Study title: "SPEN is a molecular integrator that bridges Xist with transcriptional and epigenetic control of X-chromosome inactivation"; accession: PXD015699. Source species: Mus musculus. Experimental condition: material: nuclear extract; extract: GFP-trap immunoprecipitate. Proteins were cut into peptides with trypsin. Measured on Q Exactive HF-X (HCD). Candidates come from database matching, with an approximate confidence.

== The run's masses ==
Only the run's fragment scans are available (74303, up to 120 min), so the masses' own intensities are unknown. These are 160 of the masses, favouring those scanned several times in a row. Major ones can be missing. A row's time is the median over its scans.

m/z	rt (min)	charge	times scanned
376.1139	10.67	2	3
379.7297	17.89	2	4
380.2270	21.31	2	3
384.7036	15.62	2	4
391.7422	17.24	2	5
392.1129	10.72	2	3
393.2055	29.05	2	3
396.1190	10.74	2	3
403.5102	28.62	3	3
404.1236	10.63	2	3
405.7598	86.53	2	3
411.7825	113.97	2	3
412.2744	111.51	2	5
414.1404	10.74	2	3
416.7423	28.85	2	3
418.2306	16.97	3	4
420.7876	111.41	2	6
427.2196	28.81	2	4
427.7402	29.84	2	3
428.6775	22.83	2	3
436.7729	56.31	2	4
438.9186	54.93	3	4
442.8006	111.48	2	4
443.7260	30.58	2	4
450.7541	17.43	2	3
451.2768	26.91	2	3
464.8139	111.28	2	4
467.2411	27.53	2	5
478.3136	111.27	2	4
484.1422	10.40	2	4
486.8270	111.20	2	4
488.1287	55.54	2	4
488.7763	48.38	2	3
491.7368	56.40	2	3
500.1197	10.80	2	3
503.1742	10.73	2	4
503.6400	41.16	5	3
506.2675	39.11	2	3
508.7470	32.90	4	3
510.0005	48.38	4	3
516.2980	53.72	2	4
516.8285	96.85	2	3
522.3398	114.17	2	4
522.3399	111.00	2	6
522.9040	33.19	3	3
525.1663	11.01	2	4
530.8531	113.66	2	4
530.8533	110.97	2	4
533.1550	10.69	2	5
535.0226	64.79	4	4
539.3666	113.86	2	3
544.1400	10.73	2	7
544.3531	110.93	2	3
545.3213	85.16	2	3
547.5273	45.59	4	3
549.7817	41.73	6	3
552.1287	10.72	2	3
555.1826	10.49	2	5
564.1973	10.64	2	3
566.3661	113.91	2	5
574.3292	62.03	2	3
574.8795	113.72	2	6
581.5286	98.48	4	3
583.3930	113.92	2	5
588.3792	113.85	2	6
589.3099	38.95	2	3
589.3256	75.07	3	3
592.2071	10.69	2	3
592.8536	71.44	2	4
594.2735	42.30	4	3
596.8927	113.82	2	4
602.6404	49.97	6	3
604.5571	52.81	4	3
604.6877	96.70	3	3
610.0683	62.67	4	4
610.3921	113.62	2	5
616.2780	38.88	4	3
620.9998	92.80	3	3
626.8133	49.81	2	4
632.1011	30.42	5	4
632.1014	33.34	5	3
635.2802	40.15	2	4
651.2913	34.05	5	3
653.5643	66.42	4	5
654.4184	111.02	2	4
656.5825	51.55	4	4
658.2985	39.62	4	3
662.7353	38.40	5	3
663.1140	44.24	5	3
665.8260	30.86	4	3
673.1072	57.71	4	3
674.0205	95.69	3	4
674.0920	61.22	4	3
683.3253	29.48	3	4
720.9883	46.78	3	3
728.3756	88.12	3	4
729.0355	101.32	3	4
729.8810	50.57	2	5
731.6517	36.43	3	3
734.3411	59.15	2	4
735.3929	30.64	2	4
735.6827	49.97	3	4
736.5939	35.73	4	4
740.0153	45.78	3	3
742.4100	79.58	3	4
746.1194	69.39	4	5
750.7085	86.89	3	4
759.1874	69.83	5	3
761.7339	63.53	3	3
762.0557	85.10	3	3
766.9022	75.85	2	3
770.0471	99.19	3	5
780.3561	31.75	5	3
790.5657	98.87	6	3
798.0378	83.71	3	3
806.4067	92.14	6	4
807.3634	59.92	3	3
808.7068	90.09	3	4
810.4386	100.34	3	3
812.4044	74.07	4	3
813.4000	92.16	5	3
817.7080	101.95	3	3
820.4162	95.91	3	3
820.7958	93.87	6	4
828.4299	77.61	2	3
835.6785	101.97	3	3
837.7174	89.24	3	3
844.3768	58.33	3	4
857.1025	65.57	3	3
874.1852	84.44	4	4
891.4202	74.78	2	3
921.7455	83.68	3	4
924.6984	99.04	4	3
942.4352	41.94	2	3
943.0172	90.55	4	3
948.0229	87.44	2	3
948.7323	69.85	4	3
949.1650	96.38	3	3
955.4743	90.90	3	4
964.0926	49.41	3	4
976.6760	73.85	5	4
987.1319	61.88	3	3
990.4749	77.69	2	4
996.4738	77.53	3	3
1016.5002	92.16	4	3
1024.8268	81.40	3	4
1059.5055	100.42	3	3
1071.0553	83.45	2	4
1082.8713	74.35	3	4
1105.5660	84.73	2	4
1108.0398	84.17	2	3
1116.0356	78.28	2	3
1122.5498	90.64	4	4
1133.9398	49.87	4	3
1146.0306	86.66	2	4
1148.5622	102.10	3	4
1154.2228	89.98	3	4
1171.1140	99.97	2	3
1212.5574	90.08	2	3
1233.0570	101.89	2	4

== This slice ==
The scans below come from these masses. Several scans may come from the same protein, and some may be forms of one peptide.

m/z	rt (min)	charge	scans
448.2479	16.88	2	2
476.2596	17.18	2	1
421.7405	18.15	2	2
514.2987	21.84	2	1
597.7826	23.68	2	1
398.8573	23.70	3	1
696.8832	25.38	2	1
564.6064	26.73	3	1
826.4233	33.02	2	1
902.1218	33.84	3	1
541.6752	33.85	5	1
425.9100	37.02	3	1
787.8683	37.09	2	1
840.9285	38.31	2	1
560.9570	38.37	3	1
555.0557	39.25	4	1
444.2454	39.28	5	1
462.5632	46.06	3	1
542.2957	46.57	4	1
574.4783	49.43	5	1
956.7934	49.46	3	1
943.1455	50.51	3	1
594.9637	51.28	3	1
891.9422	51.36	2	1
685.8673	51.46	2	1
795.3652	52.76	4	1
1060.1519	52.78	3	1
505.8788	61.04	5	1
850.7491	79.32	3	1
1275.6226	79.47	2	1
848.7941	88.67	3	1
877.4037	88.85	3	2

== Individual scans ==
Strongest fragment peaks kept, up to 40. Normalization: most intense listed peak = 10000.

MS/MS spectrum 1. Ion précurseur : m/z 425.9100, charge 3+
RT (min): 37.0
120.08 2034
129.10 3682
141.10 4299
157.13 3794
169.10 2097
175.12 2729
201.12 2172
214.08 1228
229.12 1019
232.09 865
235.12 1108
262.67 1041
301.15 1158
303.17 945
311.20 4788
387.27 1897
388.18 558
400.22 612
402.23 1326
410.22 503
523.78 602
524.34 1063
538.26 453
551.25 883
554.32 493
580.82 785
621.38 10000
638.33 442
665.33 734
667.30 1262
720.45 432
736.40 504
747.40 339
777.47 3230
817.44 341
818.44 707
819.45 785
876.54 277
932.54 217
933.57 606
Peptide call: APSSGVGVPHVLR
Reliability: very strong, 99%
Source protein: Protein Shroom2 (Shroom2, A2ALU4)
Peaks accounted for: 621.38 is y5, 311.20 is y5++, 141.10 is a2, 777.47 is y7, 175.12 is y1, 169.10 is b2, 387.27 is y3, 402.23 is y12+++, 214.08 is internal-SSG-H2O, 301.15 is internal-SGVG, 235.12 is internal-PH, 262.67 is y4++, 232.09 is internal-SSG, 933.57 is y9, 554.32 is y11++, 538.26 is b7-H2O, 720.45 is y6, 876.54 is y8

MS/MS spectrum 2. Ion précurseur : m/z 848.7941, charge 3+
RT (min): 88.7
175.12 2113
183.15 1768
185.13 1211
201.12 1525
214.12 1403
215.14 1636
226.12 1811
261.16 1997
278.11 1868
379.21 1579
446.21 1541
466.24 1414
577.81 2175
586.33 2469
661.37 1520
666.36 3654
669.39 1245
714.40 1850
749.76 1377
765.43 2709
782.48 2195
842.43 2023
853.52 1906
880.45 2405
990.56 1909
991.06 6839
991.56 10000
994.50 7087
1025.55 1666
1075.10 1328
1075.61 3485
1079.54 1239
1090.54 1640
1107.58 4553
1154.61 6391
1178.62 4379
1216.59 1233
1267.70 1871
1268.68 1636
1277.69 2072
Peptide call: AAAVDKLLAGDEIVAINDVSLSGFR
Reliability: very strong, 99%
Source protein: Protein Shroom2 (Shroom2, A2ALU4)
Peaks accounted for: 994.50 is y9, 1154.61 is b12, 1107.58 is y10, 1178.62 is y11, 666.36 is y6, 765.43 is y7, 880.45 is y8, 782.48 is b8, 577.81 is b12++, 175.12 is y1, 1277.69 is y12, 853.52 is b9, 1267.70 is b13, 1025.55 is b11, 1090.54 is y10-NH3, 379.21 is y3, 201.12 is internal-SL, 466.24 is y4, 214.12 is b3, 669.39 is b7, 185.13 is internal-LA

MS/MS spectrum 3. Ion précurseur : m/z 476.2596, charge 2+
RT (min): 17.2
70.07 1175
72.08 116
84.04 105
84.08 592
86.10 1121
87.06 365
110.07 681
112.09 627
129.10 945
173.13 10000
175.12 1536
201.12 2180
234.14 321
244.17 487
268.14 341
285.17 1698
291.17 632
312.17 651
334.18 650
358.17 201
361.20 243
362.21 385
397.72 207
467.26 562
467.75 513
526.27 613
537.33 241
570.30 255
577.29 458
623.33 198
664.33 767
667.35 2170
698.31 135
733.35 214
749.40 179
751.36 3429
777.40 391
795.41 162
Peptide call: AGRPSGPPGR
Reliability: very strong, 99%
Source protein: Protein Shroom2 (Shroom2, A2ALU4)
Peaks accounted for: 667.35 is y7, 285.17 is b3, 175.12 is y1, 70.07 is immonium P, 312.17 is b7++, 334.18 is y7++, 112.09 is immonium R-NH3, 526.27 is b6, 467.26 is parent-H2O++, 467.75 is parent-NH3++, 777.40 is b9, 268.14 is b3-NH3, 570.30 is y6, 623.33 is b7, 749.40 is a9

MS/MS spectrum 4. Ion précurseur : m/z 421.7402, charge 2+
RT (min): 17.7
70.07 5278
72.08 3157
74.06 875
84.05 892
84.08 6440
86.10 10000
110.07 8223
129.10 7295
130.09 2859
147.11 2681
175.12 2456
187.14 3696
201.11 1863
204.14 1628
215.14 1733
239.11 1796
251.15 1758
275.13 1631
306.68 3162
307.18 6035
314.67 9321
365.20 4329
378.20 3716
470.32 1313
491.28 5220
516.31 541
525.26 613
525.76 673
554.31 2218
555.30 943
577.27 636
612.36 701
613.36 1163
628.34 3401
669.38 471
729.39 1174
Peptide call: LTHLSSGK
Reliability: very strong, 99%
Source protein: Protein Shroom2 (Shroom2, A2ALU4)
Peaks accounted for: 86.10 is immonium L/I, 314.67 is y6++, 110.07 is immonium H, 129.10 is y1-H2O, 84.08 is immonium K-NH3, 491.28 is y5, 365.20 is y7++, 378.20 is y4, 187.14 is a2, 628.34 is y6, 130.09 is y1-NH3, 147.11 is y1, 239.11 is internal-TH, 251.15 is internal-HL, 215.14 is b2, 204.14 is y2, 729.39 is y7, 74.06 is immonium T

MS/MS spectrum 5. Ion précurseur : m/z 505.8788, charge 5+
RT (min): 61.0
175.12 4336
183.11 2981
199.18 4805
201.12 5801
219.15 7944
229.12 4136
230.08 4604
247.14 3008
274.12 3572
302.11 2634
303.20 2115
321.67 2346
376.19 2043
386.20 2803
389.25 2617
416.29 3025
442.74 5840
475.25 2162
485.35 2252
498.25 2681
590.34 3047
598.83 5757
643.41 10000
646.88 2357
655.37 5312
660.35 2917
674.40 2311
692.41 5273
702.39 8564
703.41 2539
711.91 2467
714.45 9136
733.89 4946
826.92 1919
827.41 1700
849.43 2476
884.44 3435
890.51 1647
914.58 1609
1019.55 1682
Peptide call: FVEVYKEAHLLALQIESHSRR
Reliability: very strong, 99%
Source protein: G2 and S phase-expressed protein 1 (Gtse1, Q8R080)
Peaks accounted for: 219.15 is a2, 442.74 is y7++, 598.83 is y10++, 655.37 is y11++, 175.12 is y1, 247.14 is b2, 386.20 is y6++, 498.25 is y8-NH3++, 711.91 is y12++, 321.67 is y5++, 475.25 is b4, 376.19 is b3

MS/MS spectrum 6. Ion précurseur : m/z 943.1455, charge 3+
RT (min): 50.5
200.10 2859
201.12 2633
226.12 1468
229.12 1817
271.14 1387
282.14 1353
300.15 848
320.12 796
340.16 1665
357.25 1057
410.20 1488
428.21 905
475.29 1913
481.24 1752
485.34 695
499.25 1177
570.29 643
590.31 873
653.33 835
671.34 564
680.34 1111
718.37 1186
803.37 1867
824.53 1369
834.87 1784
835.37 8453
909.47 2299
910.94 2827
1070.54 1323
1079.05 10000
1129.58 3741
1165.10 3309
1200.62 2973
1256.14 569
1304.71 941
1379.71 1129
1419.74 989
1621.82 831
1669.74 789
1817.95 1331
Peptide call: EVAQAATPQNPVNQGKETFVQDSQLK
Reliability: strong, 90%
Source protein: G2 and S phase-expressed protein 1 (Gtse1, Q8R080)
Peaks accounted for: 1079.05 is y19++, 1129.58 is y20++, 1165.10 is y21++, 1200.62 is y22++, 200.10 is internal-AQ, 201.12 is a2, 909.47 is y16++, 475.29 is y4, 229.12 is b2, 481.24 is b5-H2O, 340.16 is internal-PQN, 410.20 is b4-H2O, 226.12 is internal-PQ, 271.14 is internal-AQA, 282.14 is b3-H2O, 1817.95 is y16, 1070.54 is y19-NH3++, 718.37 is y6, 499.25 is b5, 1379.71 is y12, 428.21 is b4, 590.31 is y5, 300.15 is b3, 653.33 is b7-H2O, 1621.82 is y14, 570.29 is b6, 1256.14 is y23-NH3++, 671.34 is b7
Another precursor seems to contribute: SSYEDYTDTPLEKPLK [z=2] - 357.25 is y3, 485.34 is y4, 824.53 is y7, 1304.71 is y11, 1419.74 is y12

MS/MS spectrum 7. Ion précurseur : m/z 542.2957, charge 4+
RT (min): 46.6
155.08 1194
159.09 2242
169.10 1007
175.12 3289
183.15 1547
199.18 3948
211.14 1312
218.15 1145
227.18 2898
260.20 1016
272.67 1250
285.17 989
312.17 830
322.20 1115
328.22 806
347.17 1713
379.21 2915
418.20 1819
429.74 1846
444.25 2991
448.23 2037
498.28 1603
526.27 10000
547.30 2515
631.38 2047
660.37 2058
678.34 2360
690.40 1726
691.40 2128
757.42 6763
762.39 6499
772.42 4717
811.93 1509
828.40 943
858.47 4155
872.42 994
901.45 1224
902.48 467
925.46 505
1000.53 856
Relative to scan 3, the neutral mass is about 1214.65 Da heavier. Shared peaks include scan 3's b3, b6 and b7++.
Peptide call: AGRPSGPPGRLQFSDVHFLK
Reliability: strong, 90%
Source protein: Protein Shroom2 (Shroom2, A2ALU4)
Peaks accounted for: 526.27 is b6, 762.39 is b15++, 772.42 is y13++, 811.93 is b16++, 272.67 is y4++, 322.20 is y5++, 260.20 is y2, 285.17 is b3, 312.17 is b7++
Another precursor seems to contribute: LITPAVVSER [z=2] - 175.12 is y1, 227.18 is b2, 328.22 is b3, 660.37 is y6, 757.42 is y7, 858.47 is y8

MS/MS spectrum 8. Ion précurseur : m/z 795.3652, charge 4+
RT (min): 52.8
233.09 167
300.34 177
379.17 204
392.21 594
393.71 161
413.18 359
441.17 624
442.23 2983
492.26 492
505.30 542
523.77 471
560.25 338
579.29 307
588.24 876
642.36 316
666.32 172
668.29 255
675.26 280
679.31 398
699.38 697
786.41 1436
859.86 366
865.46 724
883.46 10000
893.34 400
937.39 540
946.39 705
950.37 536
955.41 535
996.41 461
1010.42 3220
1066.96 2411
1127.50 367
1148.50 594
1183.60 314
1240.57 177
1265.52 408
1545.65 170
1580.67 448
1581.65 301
Peptide call: TSDHFSSMGSIDSLDHSSQLYPSGHLSSAK
Reliability: very strong, 99%
Source protein: Protein Shroom2 (Shroom2, A2ALU4)
Peaks accounted for: 883.46 is y9, 1010.42 is b19++, 442.23 is y9++, 1066.96 is b20++, 786.41 is y8, 588.24 is b5, 865.46 is y9-H2O, 946.39 is b18++, 699.38 is y7, 441.17 is b4, 1148.50 is b21++, 392.21 is y4, 505.30 is y5, 937.39 is b18-H2O++, 950.37 is b9, 492.26 is internal-PSGHL, 523.77 is y10++, 1580.67 is b15, 1265.52 is b12, 893.34 is b8, 413.18 is a4, 560.25 is a5, 642.36 is y6, 579.29 is internal-PSGHLS, 379.17 is internal-PSGH, 393.71 is y8++

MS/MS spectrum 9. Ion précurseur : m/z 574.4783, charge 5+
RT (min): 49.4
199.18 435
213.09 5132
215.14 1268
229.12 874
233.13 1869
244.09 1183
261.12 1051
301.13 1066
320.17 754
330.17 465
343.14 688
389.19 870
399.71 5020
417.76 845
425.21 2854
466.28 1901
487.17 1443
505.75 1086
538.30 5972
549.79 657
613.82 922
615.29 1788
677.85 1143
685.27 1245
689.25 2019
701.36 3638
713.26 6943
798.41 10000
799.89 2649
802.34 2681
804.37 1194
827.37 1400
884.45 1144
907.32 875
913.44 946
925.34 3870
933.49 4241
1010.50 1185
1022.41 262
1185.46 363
Peptide call: YHSADDILDAGLDQQQRPQYIHER
Reliability: strong, 90%
Source protein: Protein Shroom2 (Shroom2, A2ALU4)
Peaks accounted for: 802.34 is b7, 689.25 is b6, 884.45 is y14++, 677.85 is y10++, 301.13 is b2, 613.82 is y9++, 549.79 is y8++

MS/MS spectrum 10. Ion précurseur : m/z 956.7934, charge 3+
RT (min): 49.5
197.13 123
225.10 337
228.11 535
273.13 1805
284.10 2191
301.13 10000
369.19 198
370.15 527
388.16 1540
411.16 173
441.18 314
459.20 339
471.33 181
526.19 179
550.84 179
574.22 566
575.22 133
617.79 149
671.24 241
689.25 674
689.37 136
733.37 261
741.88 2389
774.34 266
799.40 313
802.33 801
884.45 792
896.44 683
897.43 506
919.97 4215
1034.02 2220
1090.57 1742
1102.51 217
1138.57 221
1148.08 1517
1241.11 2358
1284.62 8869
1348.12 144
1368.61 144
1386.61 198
The same neutral mass as scan 9, at another charge and at about the same time. The peaks in common include that scan's b2, b6, b7 and y14++.
Peptide call: YHSADDILDAGLDQQQRPQYIHER
Reliability: strong, 90%
Source protein: Protein Shroom2 (Shroom2, A2ALU4)
Peaks accounted for: 301.13 is b2, 1284.62 is y22++, 919.97 is y15++, 741.88 is y11++, 1241.11 is y21++, 1034.02 is y17++, 273.13 is a2, 1090.57 is y18++, 388.16 is b3, 1148.08 is y19++, 802.33 is b7, 884.45 is y14++, 689.25 is b6, 574.22 is b5, 370.15 is b3-H2O, 459.20 is b4, 225.10 is internal-HS, 441.18 is b4-H2O, 799.40 is y12++, 774.34 is a7, 733.37 is y11-NH3++, 671.24 is b6-H2O, 1386.61 is b13, 411.16 is internal-HSAD, 1368.61 is b13-H2O

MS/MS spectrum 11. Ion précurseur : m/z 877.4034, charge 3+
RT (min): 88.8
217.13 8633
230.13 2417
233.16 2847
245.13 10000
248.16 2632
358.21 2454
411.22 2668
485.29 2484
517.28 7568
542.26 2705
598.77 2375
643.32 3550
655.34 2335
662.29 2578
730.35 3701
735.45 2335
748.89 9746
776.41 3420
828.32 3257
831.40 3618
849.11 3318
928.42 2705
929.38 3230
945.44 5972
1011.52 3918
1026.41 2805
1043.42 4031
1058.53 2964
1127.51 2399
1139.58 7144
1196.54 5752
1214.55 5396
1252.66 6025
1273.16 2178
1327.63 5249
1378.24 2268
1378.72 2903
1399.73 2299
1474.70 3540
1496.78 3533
Peptide call: YFDVHPEPAASLFLNTSGS[+79.9663]PSWK
Reliability: moderate, 70%
Alternative assignments: YFDVHPEPAASLFLNTS[+79.9663]GSPSWK (very weak, 20%)
The site of the modification is ambiguous.
Source protein: Protein Shroom2 (Shroom2, A2ALU4)
Peaks accounted for (first sequence): 517.28 is y4, 945.44 is b17++, 1196.54 is b11-H2O, 1214.55 is b11, 1327.63 is b12, 1043.42 is y9, 730.35 is y7-H3PO4, 831.40 is y8-H3PO4, 643.32 is y6-H3PO4, 1474.70 is b13, 828.32 is y7, 929.38 is y8, 1058.53 is y10-H3PO4, 1026.41 is y9-NH3, 662.29 is b5, 1127.51 is b10, 598.77 is b11-H2O++

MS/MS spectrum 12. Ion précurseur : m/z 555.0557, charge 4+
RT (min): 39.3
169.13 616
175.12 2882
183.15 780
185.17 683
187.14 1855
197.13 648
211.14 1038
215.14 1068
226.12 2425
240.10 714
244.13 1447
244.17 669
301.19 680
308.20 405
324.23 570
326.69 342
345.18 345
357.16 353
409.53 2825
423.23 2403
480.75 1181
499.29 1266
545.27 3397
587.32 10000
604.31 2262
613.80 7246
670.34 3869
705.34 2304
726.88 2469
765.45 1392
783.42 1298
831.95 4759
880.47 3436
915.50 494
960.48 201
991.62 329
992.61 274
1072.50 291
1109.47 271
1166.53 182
Peptide call: LTDKPPLLIHEDNSARIER
Reliability: very strong, 99%
Source protein: Protein Shroom2 (Shroom2, A2ALU4)
Peaks accounted for: 587.32 is y15+++, 613.80 is y10++, 831.95 is y14++, 670.34 is y11++, 880.47 is y15++, 545.27 is y9++, 175.12 is y1, 409.53 is y10+++, 726.88 is y12++, 423.23 is y7++, 187.14 is a2, 244.13 is internal-DK, 765.45 is b7, 783.42 is y13++, 480.75 is y8++, 215.14 is b2, 211.14 is internal-PL, 183.15 is internal-PL-CO, 197.13 is b2-H2O, 324.23 is internal-PLL, 308.20 is internal-PPL, 345.18 is internal-TDK, 326.69 is b6++, 991.62 is b9, 1072.50 is y9-NH3, 960.48 is y8

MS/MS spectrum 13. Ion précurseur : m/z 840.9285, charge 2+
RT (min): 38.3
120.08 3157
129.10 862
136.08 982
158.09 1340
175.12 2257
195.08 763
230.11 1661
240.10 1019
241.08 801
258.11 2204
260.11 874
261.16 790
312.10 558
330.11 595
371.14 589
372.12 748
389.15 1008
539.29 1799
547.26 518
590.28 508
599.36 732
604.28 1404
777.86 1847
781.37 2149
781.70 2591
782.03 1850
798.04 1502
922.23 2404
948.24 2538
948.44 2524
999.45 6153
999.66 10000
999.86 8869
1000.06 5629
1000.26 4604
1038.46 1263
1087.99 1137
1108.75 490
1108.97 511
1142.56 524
Peptide call: GPRLDPDTETPQLNK
Reliability: strong, 90%
Source protein: G2 and S phase-expressed protein 1 (Gtse1, Q8R080)
Peaks accounted for: 539.29 is b5, 129.10 is y1-H2O, 261.16 is y2, 599.36 is y5, 1142.56 is y10, 590.28 is b11++

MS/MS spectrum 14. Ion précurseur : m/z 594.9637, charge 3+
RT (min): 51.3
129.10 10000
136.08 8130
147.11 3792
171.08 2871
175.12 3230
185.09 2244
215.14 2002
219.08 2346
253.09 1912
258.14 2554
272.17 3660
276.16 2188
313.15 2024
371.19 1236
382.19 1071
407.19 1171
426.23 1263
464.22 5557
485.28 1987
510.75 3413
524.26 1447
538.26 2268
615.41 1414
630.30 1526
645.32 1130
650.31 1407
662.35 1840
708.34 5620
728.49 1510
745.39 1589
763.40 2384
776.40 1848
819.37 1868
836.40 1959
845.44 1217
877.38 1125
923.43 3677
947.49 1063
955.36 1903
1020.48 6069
Peptide call: YKEQLTPSQLMGMEK
Reliability: very strong, 99%
Source protein: Transcription factor A, mitochondrial (Tfam, P40630)
Peaks accounted for: 129.10 is y1-H2O, 136.08 is immonium Y, 1020.48 is y9, 708.34 is y6, 464.22 is y4, 147.11 is y1, 923.43 is y8, 510.75 is y9++, 258.14 is y2-H2O, 763.40 is b6, 185.09 is internal-PS, 276.16 is y2, 313.15 is internal-PSQ, 215.14 is internal-LT, 836.40 is y7, 819.37 is y7-NH3, 662.35 is b5, 745.39 is b6-H2O, 426.23 is internal-PSQL, 371.19 is internal-EQL, 407.19 is y3, 645.32 is b5-NH3, 947.49 is b8

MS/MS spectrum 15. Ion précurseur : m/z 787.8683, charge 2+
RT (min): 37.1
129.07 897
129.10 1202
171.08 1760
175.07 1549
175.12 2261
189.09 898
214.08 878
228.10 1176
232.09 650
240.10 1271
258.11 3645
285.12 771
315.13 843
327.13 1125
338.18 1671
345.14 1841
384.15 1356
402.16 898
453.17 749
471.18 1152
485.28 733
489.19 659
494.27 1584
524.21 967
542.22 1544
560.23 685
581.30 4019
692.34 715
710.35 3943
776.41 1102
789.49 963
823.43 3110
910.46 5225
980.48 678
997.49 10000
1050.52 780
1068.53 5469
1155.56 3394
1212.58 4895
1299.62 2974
Peptide call: SSTSGSASSLESGVYR
Reliability: very strong, 99%
Source protein: G2 and S phase-expressed protein 1 (Gtse1, Q8R080)
Peaks accounted for: 997.49 is y9, 1068.53 is y10, 910.46 is y8, 1212.58 is y12, 581.30 is y5, 710.35 is y6, 258.11 is b3-H2O, 1155.56 is y11, 823.43 is y7, 1299.62 is y13, 175.12 is y1, 345.14 is b4-H2O, 171.08 is internal-ST-H2O, 338.18 is y2, 494.27 is y4, 175.07 is b2, 189.09 is internal-ST, 402.16 is b5-H2O, 214.08 is internal-SGS-H2O, 1050.52 is y10-H2O, 692.34 is y6-H2O, 560.23 is b7-H2O, 980.48 is y9-NH3, 489.19 is b6-H2O, 232.09 is internal-SGS

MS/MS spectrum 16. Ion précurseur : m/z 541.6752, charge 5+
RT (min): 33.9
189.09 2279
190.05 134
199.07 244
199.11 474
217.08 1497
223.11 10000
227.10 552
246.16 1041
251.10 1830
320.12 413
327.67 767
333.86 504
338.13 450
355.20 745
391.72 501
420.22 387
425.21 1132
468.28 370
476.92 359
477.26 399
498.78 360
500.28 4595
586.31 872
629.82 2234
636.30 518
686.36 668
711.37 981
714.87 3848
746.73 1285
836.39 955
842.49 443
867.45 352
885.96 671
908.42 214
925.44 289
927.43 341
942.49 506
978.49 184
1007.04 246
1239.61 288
Peptide call: SYSEPEKINEVGLSGDHRPHPTVR
Reliability: strong, 90%
Source protein: Protein Shroom2 (Shroom2, A2ALU4)
Peaks accounted for: 223.11 is a2, 500.28 is y8++, 714.87 is y13++, 189.09 is internal-SE-CO, 629.82 is y11++, 251.10 is b2, 217.08 is internal-SE, 746.73 is y20+++, 711.37 is internal-PEKINE, 586.31 is y10++, 355.20 is internal-PEK, 885.96 is y16++, 686.36 is y12++, 227.10 is internal-EP, 942.49 is y17++, 333.86 is y8+++, 199.11 is internal-PT, 338.13 is b3, 320.12 is b3-H2O, 477.26 is y13+++ isotope, 420.22 is y11+++, 468.28 is internal-PEKI, 476.92 is y13+++, 199.07 is internal-SE-H2O

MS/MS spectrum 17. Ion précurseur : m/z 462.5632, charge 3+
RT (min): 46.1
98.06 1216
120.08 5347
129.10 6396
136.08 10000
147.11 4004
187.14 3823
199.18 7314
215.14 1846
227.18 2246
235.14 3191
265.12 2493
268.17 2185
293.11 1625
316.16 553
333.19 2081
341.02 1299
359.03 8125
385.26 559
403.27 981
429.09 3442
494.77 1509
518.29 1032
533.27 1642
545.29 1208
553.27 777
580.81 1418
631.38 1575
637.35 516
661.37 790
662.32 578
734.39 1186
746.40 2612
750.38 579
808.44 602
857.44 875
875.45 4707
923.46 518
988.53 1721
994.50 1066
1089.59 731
Peptide call: VYEADFKAEWK
Reliability: very strong, 99%
Source protein: Transcription factor A, mitochondrial (Tfam, P40630)
Peaks accounted for: 136.08 is immonium Y, 129.10 is y1-H2O, 120.08 is immonium F, 147.11 is y1, 235.14 is a2, 333.19 is y2, 533.27 is y4, 994.50 is y8, 661.37 is y5, 553.27 is y9-H2O++, 808.44 is y6, 316.16 is y2-NH3, 923.46 is y7
Another precursor seems to contribute: ILATIEDLDQKK [z=3] - 227.18 is b2, 403.27 is y3, 518.29 is y4, 631.38 is y5, 746.40 is y6, 875.45 is y7, 988.53 is y8

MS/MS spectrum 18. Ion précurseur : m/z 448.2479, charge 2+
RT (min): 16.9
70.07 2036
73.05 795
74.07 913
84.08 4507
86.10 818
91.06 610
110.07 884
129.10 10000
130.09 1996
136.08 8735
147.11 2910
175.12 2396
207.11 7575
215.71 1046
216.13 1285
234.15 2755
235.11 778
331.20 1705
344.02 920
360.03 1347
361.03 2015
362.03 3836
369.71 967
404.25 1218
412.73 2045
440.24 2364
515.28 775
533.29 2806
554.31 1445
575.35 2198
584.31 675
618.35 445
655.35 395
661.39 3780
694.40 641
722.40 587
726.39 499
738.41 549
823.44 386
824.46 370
Peptide call: AYKEAVSK
Reliability: very strong, 99%
Source protein: Transcription factor A, mitochondrial (Tfam, P40630)
Peaks accounted for: 129.10 is y1-H2O, 136.08 is immonium Y, 207.11 is a2, 84.08 is immonium K-NH3, 661.39 is y6, 147.11 is y1, 533.29 is y5, 234.15 is y2, 412.73 is y7++, 130.09 is y1-NH3, 331.20 is y6++, 216.13 is y2-H2O, 404.25 is y4, 235.11 is b2, 515.28 is y5-H2O, 824.46 is y7

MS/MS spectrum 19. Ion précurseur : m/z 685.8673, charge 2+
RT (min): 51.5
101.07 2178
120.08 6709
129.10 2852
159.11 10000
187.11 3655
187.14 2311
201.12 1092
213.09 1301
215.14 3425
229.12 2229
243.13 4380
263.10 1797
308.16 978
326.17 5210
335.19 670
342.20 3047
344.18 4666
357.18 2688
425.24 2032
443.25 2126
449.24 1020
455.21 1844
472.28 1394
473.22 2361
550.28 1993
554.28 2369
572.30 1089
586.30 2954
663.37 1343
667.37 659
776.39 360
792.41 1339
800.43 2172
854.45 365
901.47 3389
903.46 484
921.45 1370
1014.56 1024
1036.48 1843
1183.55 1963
Peptide call: LDQLTITPEAGGR
Reliability: very strong, 99%
Source protein: G2 and S phase-expressed protein 1 (Gtse1, Q8R080)
Peaks accounted for: 901.47 is y9, 586.30 is y6, 357.18 is b3, 554.28 is b5-NH3, 229.12 is b2, 101.07 is immonium Q, 800.43 is y8, 201.12 is a2, 1014.56 is y10
Another precursor seems to contribute: SVFDEELTNTSK [z=2] - 187.11 is b2, 335.19 is y3, 449.24 is y4, 550.28 is y5, 663.37 is y6, 792.41 is y7, 921.45 is y8, 1036.48 is y9, 1183.55 is y10

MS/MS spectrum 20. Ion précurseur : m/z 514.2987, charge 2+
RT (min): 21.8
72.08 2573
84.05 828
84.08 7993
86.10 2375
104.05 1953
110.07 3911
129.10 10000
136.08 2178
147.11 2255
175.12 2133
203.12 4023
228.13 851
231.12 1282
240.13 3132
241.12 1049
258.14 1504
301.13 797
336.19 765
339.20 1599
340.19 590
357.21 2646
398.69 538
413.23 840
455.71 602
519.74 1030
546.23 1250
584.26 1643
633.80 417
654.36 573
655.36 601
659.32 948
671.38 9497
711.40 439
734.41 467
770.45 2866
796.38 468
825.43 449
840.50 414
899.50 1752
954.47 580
Peptide call: KEVPASIQR
Reliability: very strong, 99%
Source protein: G2 and S phase-expressed protein 1 (Gtse1, Q8R080)
Peaks accounted for: 671.38 is y6, 84.08 is immonium K-NH3, 240.13 is b2-H2O, 770.45 is y7, 357.21 is b3, 72.08 is immonium V, 86.10 is immonium L/I, 175.12 is y1, 899.50 is y8, 339.20 is b3-H2O, 258.14 is b2, 241.12 is b2-NH3, 84.05 is immonium E-H2O, 336.19 is y6++, 340.19 is b3-NH3

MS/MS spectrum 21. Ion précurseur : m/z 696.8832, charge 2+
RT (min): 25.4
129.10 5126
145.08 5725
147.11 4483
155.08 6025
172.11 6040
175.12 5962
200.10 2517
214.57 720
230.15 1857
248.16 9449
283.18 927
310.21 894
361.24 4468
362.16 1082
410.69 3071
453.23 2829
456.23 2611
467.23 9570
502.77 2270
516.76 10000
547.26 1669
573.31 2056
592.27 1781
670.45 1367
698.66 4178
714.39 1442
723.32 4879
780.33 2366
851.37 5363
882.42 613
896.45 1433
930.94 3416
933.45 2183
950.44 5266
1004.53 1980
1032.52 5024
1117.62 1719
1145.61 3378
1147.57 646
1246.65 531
Peptide call: GGREHGEPLVITK
Reliability: very strong, 99%
Source protein: Protein Shroom2 (Shroom2, A2ALU4)
Peaks accounted for: 516.76 is b10++, 467.23 is b9++, 248.16 is y2, 129.10 is y1-H2O, 1032.52 is b10, 723.32 is b7, 147.11 is y1, 361.24 is y3, 1145.61 is b11, 410.69 is b8++, 933.45 is b9, 573.31 is b11++, 1004.53 is a10, 230.15 is y2-H2O, 1117.62 is a11, 670.45 is y6, 362.16 is b7++, 310.21 is internal-PLV, 1246.65 is b12

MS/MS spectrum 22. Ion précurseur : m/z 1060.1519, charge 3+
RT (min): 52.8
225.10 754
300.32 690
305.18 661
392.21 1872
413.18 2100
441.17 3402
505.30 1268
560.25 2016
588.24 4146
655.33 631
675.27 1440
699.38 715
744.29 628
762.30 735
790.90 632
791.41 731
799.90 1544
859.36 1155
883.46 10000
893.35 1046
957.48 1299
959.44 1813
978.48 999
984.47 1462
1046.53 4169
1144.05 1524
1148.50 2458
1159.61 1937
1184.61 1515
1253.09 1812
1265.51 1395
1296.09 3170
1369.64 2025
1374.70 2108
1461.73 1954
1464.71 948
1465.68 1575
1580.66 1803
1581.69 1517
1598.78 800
The same neutral mass as scan 8, at another charge and at about the same time. Recurring here: scan 8's b8, b12, b15, b21++, y4, y5, y7 and y9.
Peptide call: TSDHFSSMGSIDSLDHSSQLYPSGHLSSAK
Reliability: very strong, 99%
Source protein: Protein Shroom2 (Shroom2, A2ALU4)
Peaks accounted for: 883.46 is y9, 1046.53 is y10, 588.24 is b5, 441.17 is b4, 1296.09 is y25++, 1148.50 is b21++, 1374.70 is y13, 413.18 is a4, 1369.64 is y26++, 560.25 is a5, 1461.73 is y14, 1159.61 is y11, 392.21 is y4, 1580.66 is b15, 799.90 is y15++, 675.27 is b6, 1265.51 is b12, 957.48 is y18++, 505.30 is y5, 859.36 is b16++, 893.35 is b8, 1598.78 is y15, 225.10 is internal-HS, 762.30 is b7, 791.41 is y15-H2O++ isotope, 699.38 is y7, 305.18 is y3, 790.90 is y15-H2O++, 744.29 is b7-H2O

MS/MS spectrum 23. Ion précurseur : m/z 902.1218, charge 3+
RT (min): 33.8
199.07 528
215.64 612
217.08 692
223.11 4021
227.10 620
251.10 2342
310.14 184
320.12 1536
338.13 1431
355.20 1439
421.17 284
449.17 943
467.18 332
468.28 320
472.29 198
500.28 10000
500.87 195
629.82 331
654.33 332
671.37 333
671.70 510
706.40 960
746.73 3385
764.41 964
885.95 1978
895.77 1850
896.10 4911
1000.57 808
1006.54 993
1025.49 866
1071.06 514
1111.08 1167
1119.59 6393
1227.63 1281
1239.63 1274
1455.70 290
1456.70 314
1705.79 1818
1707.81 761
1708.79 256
Same neutral mass as scan 16, at another charge and at about the same time. The peaks in common include scan 16's b2, b3, y8++, y11++ and y16++.
Peptide call: SYSEPEKINEVGLSGDHRPHPTVR
Reliability: strong, 90%
Source protein: Protein Shroom2 (Shroom2, A2ALU4)
Peaks accounted for: 500.28 is y8++, 1119.59 is y20++, 223.11 is a2, 251.10 is b2, 885.95 is y16++, 1705.79 is b16, 320.12 is b3-H2O, 355.20 is internal-PEK, 338.13 is b3, 1227.63 is y22++, 1111.08 is y20-NH3++, 1006.54 is y18++, 764.41 is y14++, 706.40 is y6, 449.17 is b4-H2O, 217.08 is internal-SE, 227.10 is internal-EP, 199.07 is internal-SE-H2O, 1071.06 is y19++, 467.18 is b4, 629.82 is y11++, 468.28 is internal-PEKI, 472.29 is y4, 310.14 is a3

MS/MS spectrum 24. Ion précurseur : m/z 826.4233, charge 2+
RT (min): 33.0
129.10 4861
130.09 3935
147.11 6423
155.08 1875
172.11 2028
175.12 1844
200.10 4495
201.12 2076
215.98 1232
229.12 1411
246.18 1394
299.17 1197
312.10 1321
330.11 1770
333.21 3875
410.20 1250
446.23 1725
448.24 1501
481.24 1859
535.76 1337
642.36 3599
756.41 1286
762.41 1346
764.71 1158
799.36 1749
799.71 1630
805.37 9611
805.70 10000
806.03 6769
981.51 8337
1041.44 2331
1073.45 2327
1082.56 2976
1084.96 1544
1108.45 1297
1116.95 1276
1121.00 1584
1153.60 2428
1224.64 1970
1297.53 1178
Compared with scan 6, this peptide measures about 1175.58 Da lighter. Recurring here: scan 6's b2. Moved by the same mass: that scan's y14 to 446.23 (y4 here), y16 to 642.36 (y6 here).
Peptide call: EVAQAATPQNPVNQGK
Reliability: very strong, 99%
Source protein: G2 and S phase-expressed protein 1 (Gtse1, Q8R080)
Peaks accounted for: 981.51 is y9, 147.11 is y1, 129.10 is y1-H2O, 130.09 is y1-NH3, 642.36 is y6, 1082.56 is y10, 1153.60 is y11, 201.12 is a2, 1224.64 is y12, 481.24 is b5-H2O, 446.23 is y4, 229.12 is b2, 410.20 is b4-H2O, 299.17 is internal-VAQ

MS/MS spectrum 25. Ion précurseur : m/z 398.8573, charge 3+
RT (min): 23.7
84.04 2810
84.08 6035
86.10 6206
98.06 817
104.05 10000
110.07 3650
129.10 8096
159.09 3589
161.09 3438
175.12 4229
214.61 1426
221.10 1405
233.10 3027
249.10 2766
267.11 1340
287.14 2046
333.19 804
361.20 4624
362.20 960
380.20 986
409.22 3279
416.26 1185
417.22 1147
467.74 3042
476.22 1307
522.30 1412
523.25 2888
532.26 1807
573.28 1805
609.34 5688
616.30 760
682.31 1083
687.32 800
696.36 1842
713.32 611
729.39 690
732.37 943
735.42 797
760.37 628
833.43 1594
Peptide call: METTDRQWK
Reliability: very strong, 99%
Source protein: Protein Shroom2 (Shroom2, A2ALU4)
Peaks accounted for: 104.05 is immonium M, 129.10 is y1-H2O, 84.08 is immonium K-NH3, 159.09 is immonium W, 467.74 is y7++, 233.10 is a2, 523.25 is y8-H2O++, 84.04 is immonium E-H2O, 532.26 is y8++, 833.43 is y6, 417.22 is y6++, 732.37 is y5, 333.19 is y2
Another precursor seems to contribute: TSSIYAR [z=2] - 175.12 is y1, 409.22 is y3, 522.30 is y4, 609.34 is y5, 696.36 is y6

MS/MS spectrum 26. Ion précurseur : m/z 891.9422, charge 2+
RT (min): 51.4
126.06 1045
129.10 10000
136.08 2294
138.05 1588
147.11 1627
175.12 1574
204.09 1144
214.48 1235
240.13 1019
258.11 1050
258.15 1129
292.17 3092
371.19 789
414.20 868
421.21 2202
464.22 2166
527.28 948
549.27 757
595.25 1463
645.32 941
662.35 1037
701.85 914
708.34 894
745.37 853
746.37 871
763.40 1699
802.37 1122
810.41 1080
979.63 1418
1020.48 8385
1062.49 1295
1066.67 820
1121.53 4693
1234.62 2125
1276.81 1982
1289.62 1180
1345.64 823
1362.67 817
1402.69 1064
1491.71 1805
The same neutral mass as scan 14, at another charge and at about the same time. Shared peaks include scan 14's b5, b6, y1, y4, y6 and y9.
Peptide call: YKEQLTPSQLMGMEK
Reliability: very strong, 99%
Source protein: Transcription factor A, mitochondrial (Tfam, P40630)
Peaks accounted for: 129.10 is y1-H2O, 1020.48 is y9, 1121.53 is y10, 292.17 is b2, 136.08 is immonium Y, 421.21 is b3, 464.22 is y4, 1234.62 is y11, 1491.71 is y13, 763.40 is b6, 147.11 is y1, 595.25 is y5, 258.15 is y2-H2O, 810.41 is y14++, 258.11 is internal-EQ, 662.35 is b5, 645.32 is b5-NH3, 708.34 is y6, 746.37 is y13++, 414.20 is internal-TPSQ, 745.37 is b13-H2O++, 1345.64 is y12-NH3, 1362.67 is y12, 371.19 is internal-EQL, 549.27 is b4

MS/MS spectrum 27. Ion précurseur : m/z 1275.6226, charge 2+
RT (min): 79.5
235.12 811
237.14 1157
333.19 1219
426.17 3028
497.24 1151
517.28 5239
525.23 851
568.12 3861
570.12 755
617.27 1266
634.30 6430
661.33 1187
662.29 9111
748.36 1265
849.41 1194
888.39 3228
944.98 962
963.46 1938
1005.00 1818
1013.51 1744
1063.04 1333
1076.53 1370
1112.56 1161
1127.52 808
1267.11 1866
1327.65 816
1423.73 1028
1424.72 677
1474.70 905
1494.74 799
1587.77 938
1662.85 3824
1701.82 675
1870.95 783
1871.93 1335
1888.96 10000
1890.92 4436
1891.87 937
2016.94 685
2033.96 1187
Peptide call: YFDVHPEPAASLFLNTSGSPSWK
Reliability: very strong, 99%
Source protein: Protein Shroom2 (Shroom2, A2ALU4)
Peaks accounted for: 1888.96 is y18, 662.29 is b5, 634.30 is a5, 517.28 is y4, 1662.85 is y16, 888.39 is b7, 426.17 is b3, 963.46 is y9, 1267.11 is parent-NH3++, 1005.00 is y19-NH3++, 1013.51 is y19++, 1076.53 is y10, 1063.04 is y20++, 748.36 is y7, 333.19 is y2, 849.41 is y8, 2033.96 is b19, 661.33 is y6, 237.14 is internal-VH, 497.24 is a4, 1423.73 is y13, 944.98 is y18++, 1587.77 is b14, 1474.70 is b13, 525.23 is b4, 1327.65 is b12, 235.12 is internal-HP, 1127.52 is b10, 1870.95 is y18-H2O, 2016.94 is b19-NH3, 1701.82 is b15

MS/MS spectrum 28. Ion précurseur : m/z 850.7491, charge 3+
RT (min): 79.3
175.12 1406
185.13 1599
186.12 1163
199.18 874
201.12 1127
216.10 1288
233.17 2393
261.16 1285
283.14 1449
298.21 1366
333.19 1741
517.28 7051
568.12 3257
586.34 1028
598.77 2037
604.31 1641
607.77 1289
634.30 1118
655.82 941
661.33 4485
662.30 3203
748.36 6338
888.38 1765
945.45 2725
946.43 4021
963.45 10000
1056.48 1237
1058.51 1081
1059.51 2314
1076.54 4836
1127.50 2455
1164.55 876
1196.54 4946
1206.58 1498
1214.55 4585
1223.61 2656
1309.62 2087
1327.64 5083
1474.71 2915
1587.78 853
The same neutral mass as scan 27, in a different charge state and at about the same time. The peaks in common include scan 27's b13, b14, y2, y4, y6, y7, y9 and y10.
Peptide call: YFDVHPEPAASLFLNTSGSPSWK
Reliability: very strong, 99%
Source protein: Protein Shroom2 (Shroom2, A2ALU4)
Peaks accounted for: 963.45 is y9, 517.28 is y4, 748.36 is y7, 1327.64 is b12, 1196.54 is b11-H2O, 1076.54 is y10, 1214.55 is b11, 661.33 is y6, 946.43 is y9-NH3, 662.30 is b5, 1474.71 is b13, 1223.61 is y11, 233.17 is internal-LF-CO, 1059.51 is y10-NH3, 1309.62 is b12-H2O, 598.77 is b11-H2O++, 888.38 is b7, 333.19 is y2, 604.31 is y5, 1206.58 is y11-NH3, 283.14 is a2, 607.77 is b11++, 216.10 is internal-NT, 261.16 is internal-LF, 1056.48 is b9, 201.12 is internal-SL, 634.30 is a5, 1587.78 is b14

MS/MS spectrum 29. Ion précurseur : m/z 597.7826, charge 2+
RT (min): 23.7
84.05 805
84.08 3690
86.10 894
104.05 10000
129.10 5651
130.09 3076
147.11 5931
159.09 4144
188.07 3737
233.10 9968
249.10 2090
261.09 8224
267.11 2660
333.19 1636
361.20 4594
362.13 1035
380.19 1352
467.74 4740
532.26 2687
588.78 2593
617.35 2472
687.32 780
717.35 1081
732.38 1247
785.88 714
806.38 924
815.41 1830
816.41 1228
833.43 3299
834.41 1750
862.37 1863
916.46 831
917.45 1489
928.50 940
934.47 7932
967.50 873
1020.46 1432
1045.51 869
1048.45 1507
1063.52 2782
Same neutral mass as scan 25, in a different charge state and at about the same time. Shared peaks include scan 25's y2, y5, y6, y7++ and y8++.
Peptide call: METTDRQWK
Reliability: very strong, 99%
Source protein: Protein Shroom2 (Shroom2, A2ALU4)
Peaks accounted for: 104.05 is immonium M, 233.10 is a2, 261.09 is b2, 934.47 is y7, 147.11 is y1, 129.10 is y1-H2O, 467.74 is y7++, 159.09 is immonium W, 84.08 is immonium K-NH3, 833.43 is y6, 130.09 is y1-NH3, 1063.52 is y8, 532.26 is y8++, 617.35 is y4, 862.37 is b7, 815.41 is y6-H2O, 333.19 is y2, 1048.45 is b8, 917.45 is y7-NH3, 1020.46 is a8, 732.38 is y5, 816.41 is y6-NH3, 362.13 is b3, 1045.51 is y8-H2O, 916.46 is y7-H2O, 84.05 is immonium E-H2O

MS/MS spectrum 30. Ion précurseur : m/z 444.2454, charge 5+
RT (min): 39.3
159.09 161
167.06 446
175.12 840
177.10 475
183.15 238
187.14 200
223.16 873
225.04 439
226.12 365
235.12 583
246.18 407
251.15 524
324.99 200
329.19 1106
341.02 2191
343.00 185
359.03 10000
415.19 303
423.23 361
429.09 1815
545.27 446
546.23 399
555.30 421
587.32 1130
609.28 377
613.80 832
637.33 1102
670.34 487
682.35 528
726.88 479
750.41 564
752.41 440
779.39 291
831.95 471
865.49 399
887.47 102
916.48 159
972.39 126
The same neutral mass as scan 12, in a different charge state and at about the same time. The peaks in common include scan 12's y1, y7++, y9++, y10++, y11++, y12++, y14++ and y15+++.
Peptide call: LTDKPPLLIHEDNSARIER
Reliability: strong, 90%
Source protein: Protein Shroom2 (Shroom2, A2ALU4)
Peaks accounted for: 587.32 is y15+++, 175.12 is y1, 613.80 is y10++, 670.34 is y11++, 726.88 is y12++, 831.95 is y14++, 545.27 is y9++, 423.23 is y7++, 187.14 is a2

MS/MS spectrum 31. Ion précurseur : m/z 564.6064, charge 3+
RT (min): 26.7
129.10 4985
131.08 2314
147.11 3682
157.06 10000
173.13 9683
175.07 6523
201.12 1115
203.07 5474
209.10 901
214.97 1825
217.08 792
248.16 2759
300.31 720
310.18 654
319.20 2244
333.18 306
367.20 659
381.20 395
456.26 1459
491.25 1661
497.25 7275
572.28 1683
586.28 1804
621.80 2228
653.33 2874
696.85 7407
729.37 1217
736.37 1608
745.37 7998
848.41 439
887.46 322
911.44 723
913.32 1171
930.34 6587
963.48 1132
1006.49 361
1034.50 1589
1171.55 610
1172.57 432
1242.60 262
Peptide call: SDPSWRPHSWHATK
Reliability: very strong, 99%
Source protein: Protein Shroom2 (Shroom2, A2ALU4)
Peaks accounted for: 745.37 is y12++, 696.85 is y11++, 497.25 is y12+++, 175.07 is a2, 203.07 is b2, 129.10 is y1-H2O, 147.11 is y1, 653.33 is y10++, 248.16 is y2, 319.20 is y3, 736.37 is y12-H2O++, 456.26 is y4, 729.37 is y6, 963.48 is y8, 209.10 is internal-HA, 848.41 is y7-H2O

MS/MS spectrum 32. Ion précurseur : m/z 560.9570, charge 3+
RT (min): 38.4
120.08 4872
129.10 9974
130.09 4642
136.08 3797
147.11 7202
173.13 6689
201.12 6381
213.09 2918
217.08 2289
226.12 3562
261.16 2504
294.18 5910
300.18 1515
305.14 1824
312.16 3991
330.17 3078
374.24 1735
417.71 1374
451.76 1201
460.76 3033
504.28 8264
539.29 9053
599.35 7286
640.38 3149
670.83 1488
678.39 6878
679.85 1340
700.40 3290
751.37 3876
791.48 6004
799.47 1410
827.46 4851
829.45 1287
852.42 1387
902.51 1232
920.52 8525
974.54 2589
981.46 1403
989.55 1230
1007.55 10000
Same neutral mass as scan 13, at another charge and at about the same time. Shared peaks include that scan's b5, y2 and y5.
Peptide call: GPRLDPDTETPQLNK
Reliability: very strong, 99%
Source protein: G2 and S phase-expressed protein 1 (Gtse1, Q8R080)
Peaks accounted for: 129.10 is y1-H2O, 539.29 is b5, 599.35 is y5, 147.11 is y1, 130.09 is y1-NH3, 751.37 is b7, 700.40 is y6, 261.16 is y2, 374.24 is y3, 300.18 is y5++, 981.46 is b9, 852.42 is b8, 417.71 is b8-H2O++, 829.45 is y7
Another precursor seems to contribute: LSEIVREFK [z=2] - 201.12 is b2, 294.18 is y2, 330.17 is b3, 678.39 is y5, 791.48 is y6, 827.46 is b7, 920.52 is y7, 974.54 is b8, 1007.55 is y8

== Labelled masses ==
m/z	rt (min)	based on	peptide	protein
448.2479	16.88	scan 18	AYKEAVSK	Tfam
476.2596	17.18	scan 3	AGRPSGPPGR	Shroom2
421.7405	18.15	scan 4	LTHLSSGK	Shroom2
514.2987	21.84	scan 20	KEVPASIQR	Gtse1
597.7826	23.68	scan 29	METTDRQWK	Shroom2
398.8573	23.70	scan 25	METTDRQWK	Shroom2
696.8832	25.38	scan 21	GGREHGEPLVITK	Shroom2
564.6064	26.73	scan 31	SDPSWRPHSWHATK	Shroom2
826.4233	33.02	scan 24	EVAQAATPQNPVNQGK	Gtse1
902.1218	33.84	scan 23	SYSEPEKINEVGLSGDHRPHPTVR	Shroom2
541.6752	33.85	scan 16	SYSEPEKINEVGLSGDHRPHPTVR	Shroom2
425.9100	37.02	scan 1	APSSGVGVPHVLR	Shroom2
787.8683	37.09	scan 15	SSTSGSASSLESGVYR	Gtse1
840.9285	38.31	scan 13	GPRLDPDTETPQLNK	Gtse1
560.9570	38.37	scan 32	GPRLDPDTETPQLNK	Gtse1
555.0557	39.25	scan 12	LTDKPPLLIHEDNSARIER	Shroom2
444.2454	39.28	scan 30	LTDKPPLLIHEDNSARIER	Shroom2
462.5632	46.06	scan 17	VYEADFKAEWK	Tfam
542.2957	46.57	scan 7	AGRPSGPPGRLQFSDVHFLK	Shroom2
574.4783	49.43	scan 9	YHSADDILDAGLDQQQRPQYIHER	Shroom2
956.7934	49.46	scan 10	YHSADDILDAGLDQQQRPQYIHER	Shroom2
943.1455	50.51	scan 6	EVAQAATPQNPVNQGKETFVQDSQLK	Gtse1
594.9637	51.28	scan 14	YKEQLTPSQLMGMEK	Tfam
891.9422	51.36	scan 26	YKEQLTPSQLMGMEK	Tfam
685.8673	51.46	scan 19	LDQLTITPEAGGR	Gtse1
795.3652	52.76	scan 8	TSDHFSSMGSIDSLDHSSQLYPSGHLSSAK	Shroom2
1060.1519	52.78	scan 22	TSDHFSSMGSIDSLDHSSQLYPSGHLSSAK	Shroom2
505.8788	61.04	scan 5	FVEVYKEAHLLALQIESHSRR	Gtse1
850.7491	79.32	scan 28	YFDVHPEPAASLFLNTSGSPSWK	Shroom2
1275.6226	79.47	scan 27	YFDVHPEPAASLFLNTSGSPSWK	Shroom2
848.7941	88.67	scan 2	AAAVDKLLAGDEIVAINDVSLSGFR	Shroom2
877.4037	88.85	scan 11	YFDVHPEPAASLFLNTSGS[+79.9663]PSWK (site uncertain)	Shroom2

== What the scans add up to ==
- Scans 1, 2, 3, 4, 7, 8, 9, 10, 11, 12, 16, 21, 22, 23, 25, 27, 28, 29, 30 and 31: 13 peptides of Protein Shroom2 (Shroom2, A2ALU4). These scans cover residues 43-55, 62-86, 108-144, 168-197, 369-385, 409-428, 769-781, 796-819, 933-956 and 1051-1069 of its 1481 residues.
- Scans 5, 6, 13, 15, 19, 20, 24 and 32: 7 peptides of G2 and S phase-expressed protein 1 (Gtse1, Q8R080). These scans cover residues 80-126, 240-248, 310-325, 411-425 and 650-662 of its 741 residues.
- Scans 14, 17, 18 and 26: 3 peptides of Transcription factor A, mitochondrial (Tfam, P40630). These scans cover residues 97-130 of its 243 residues.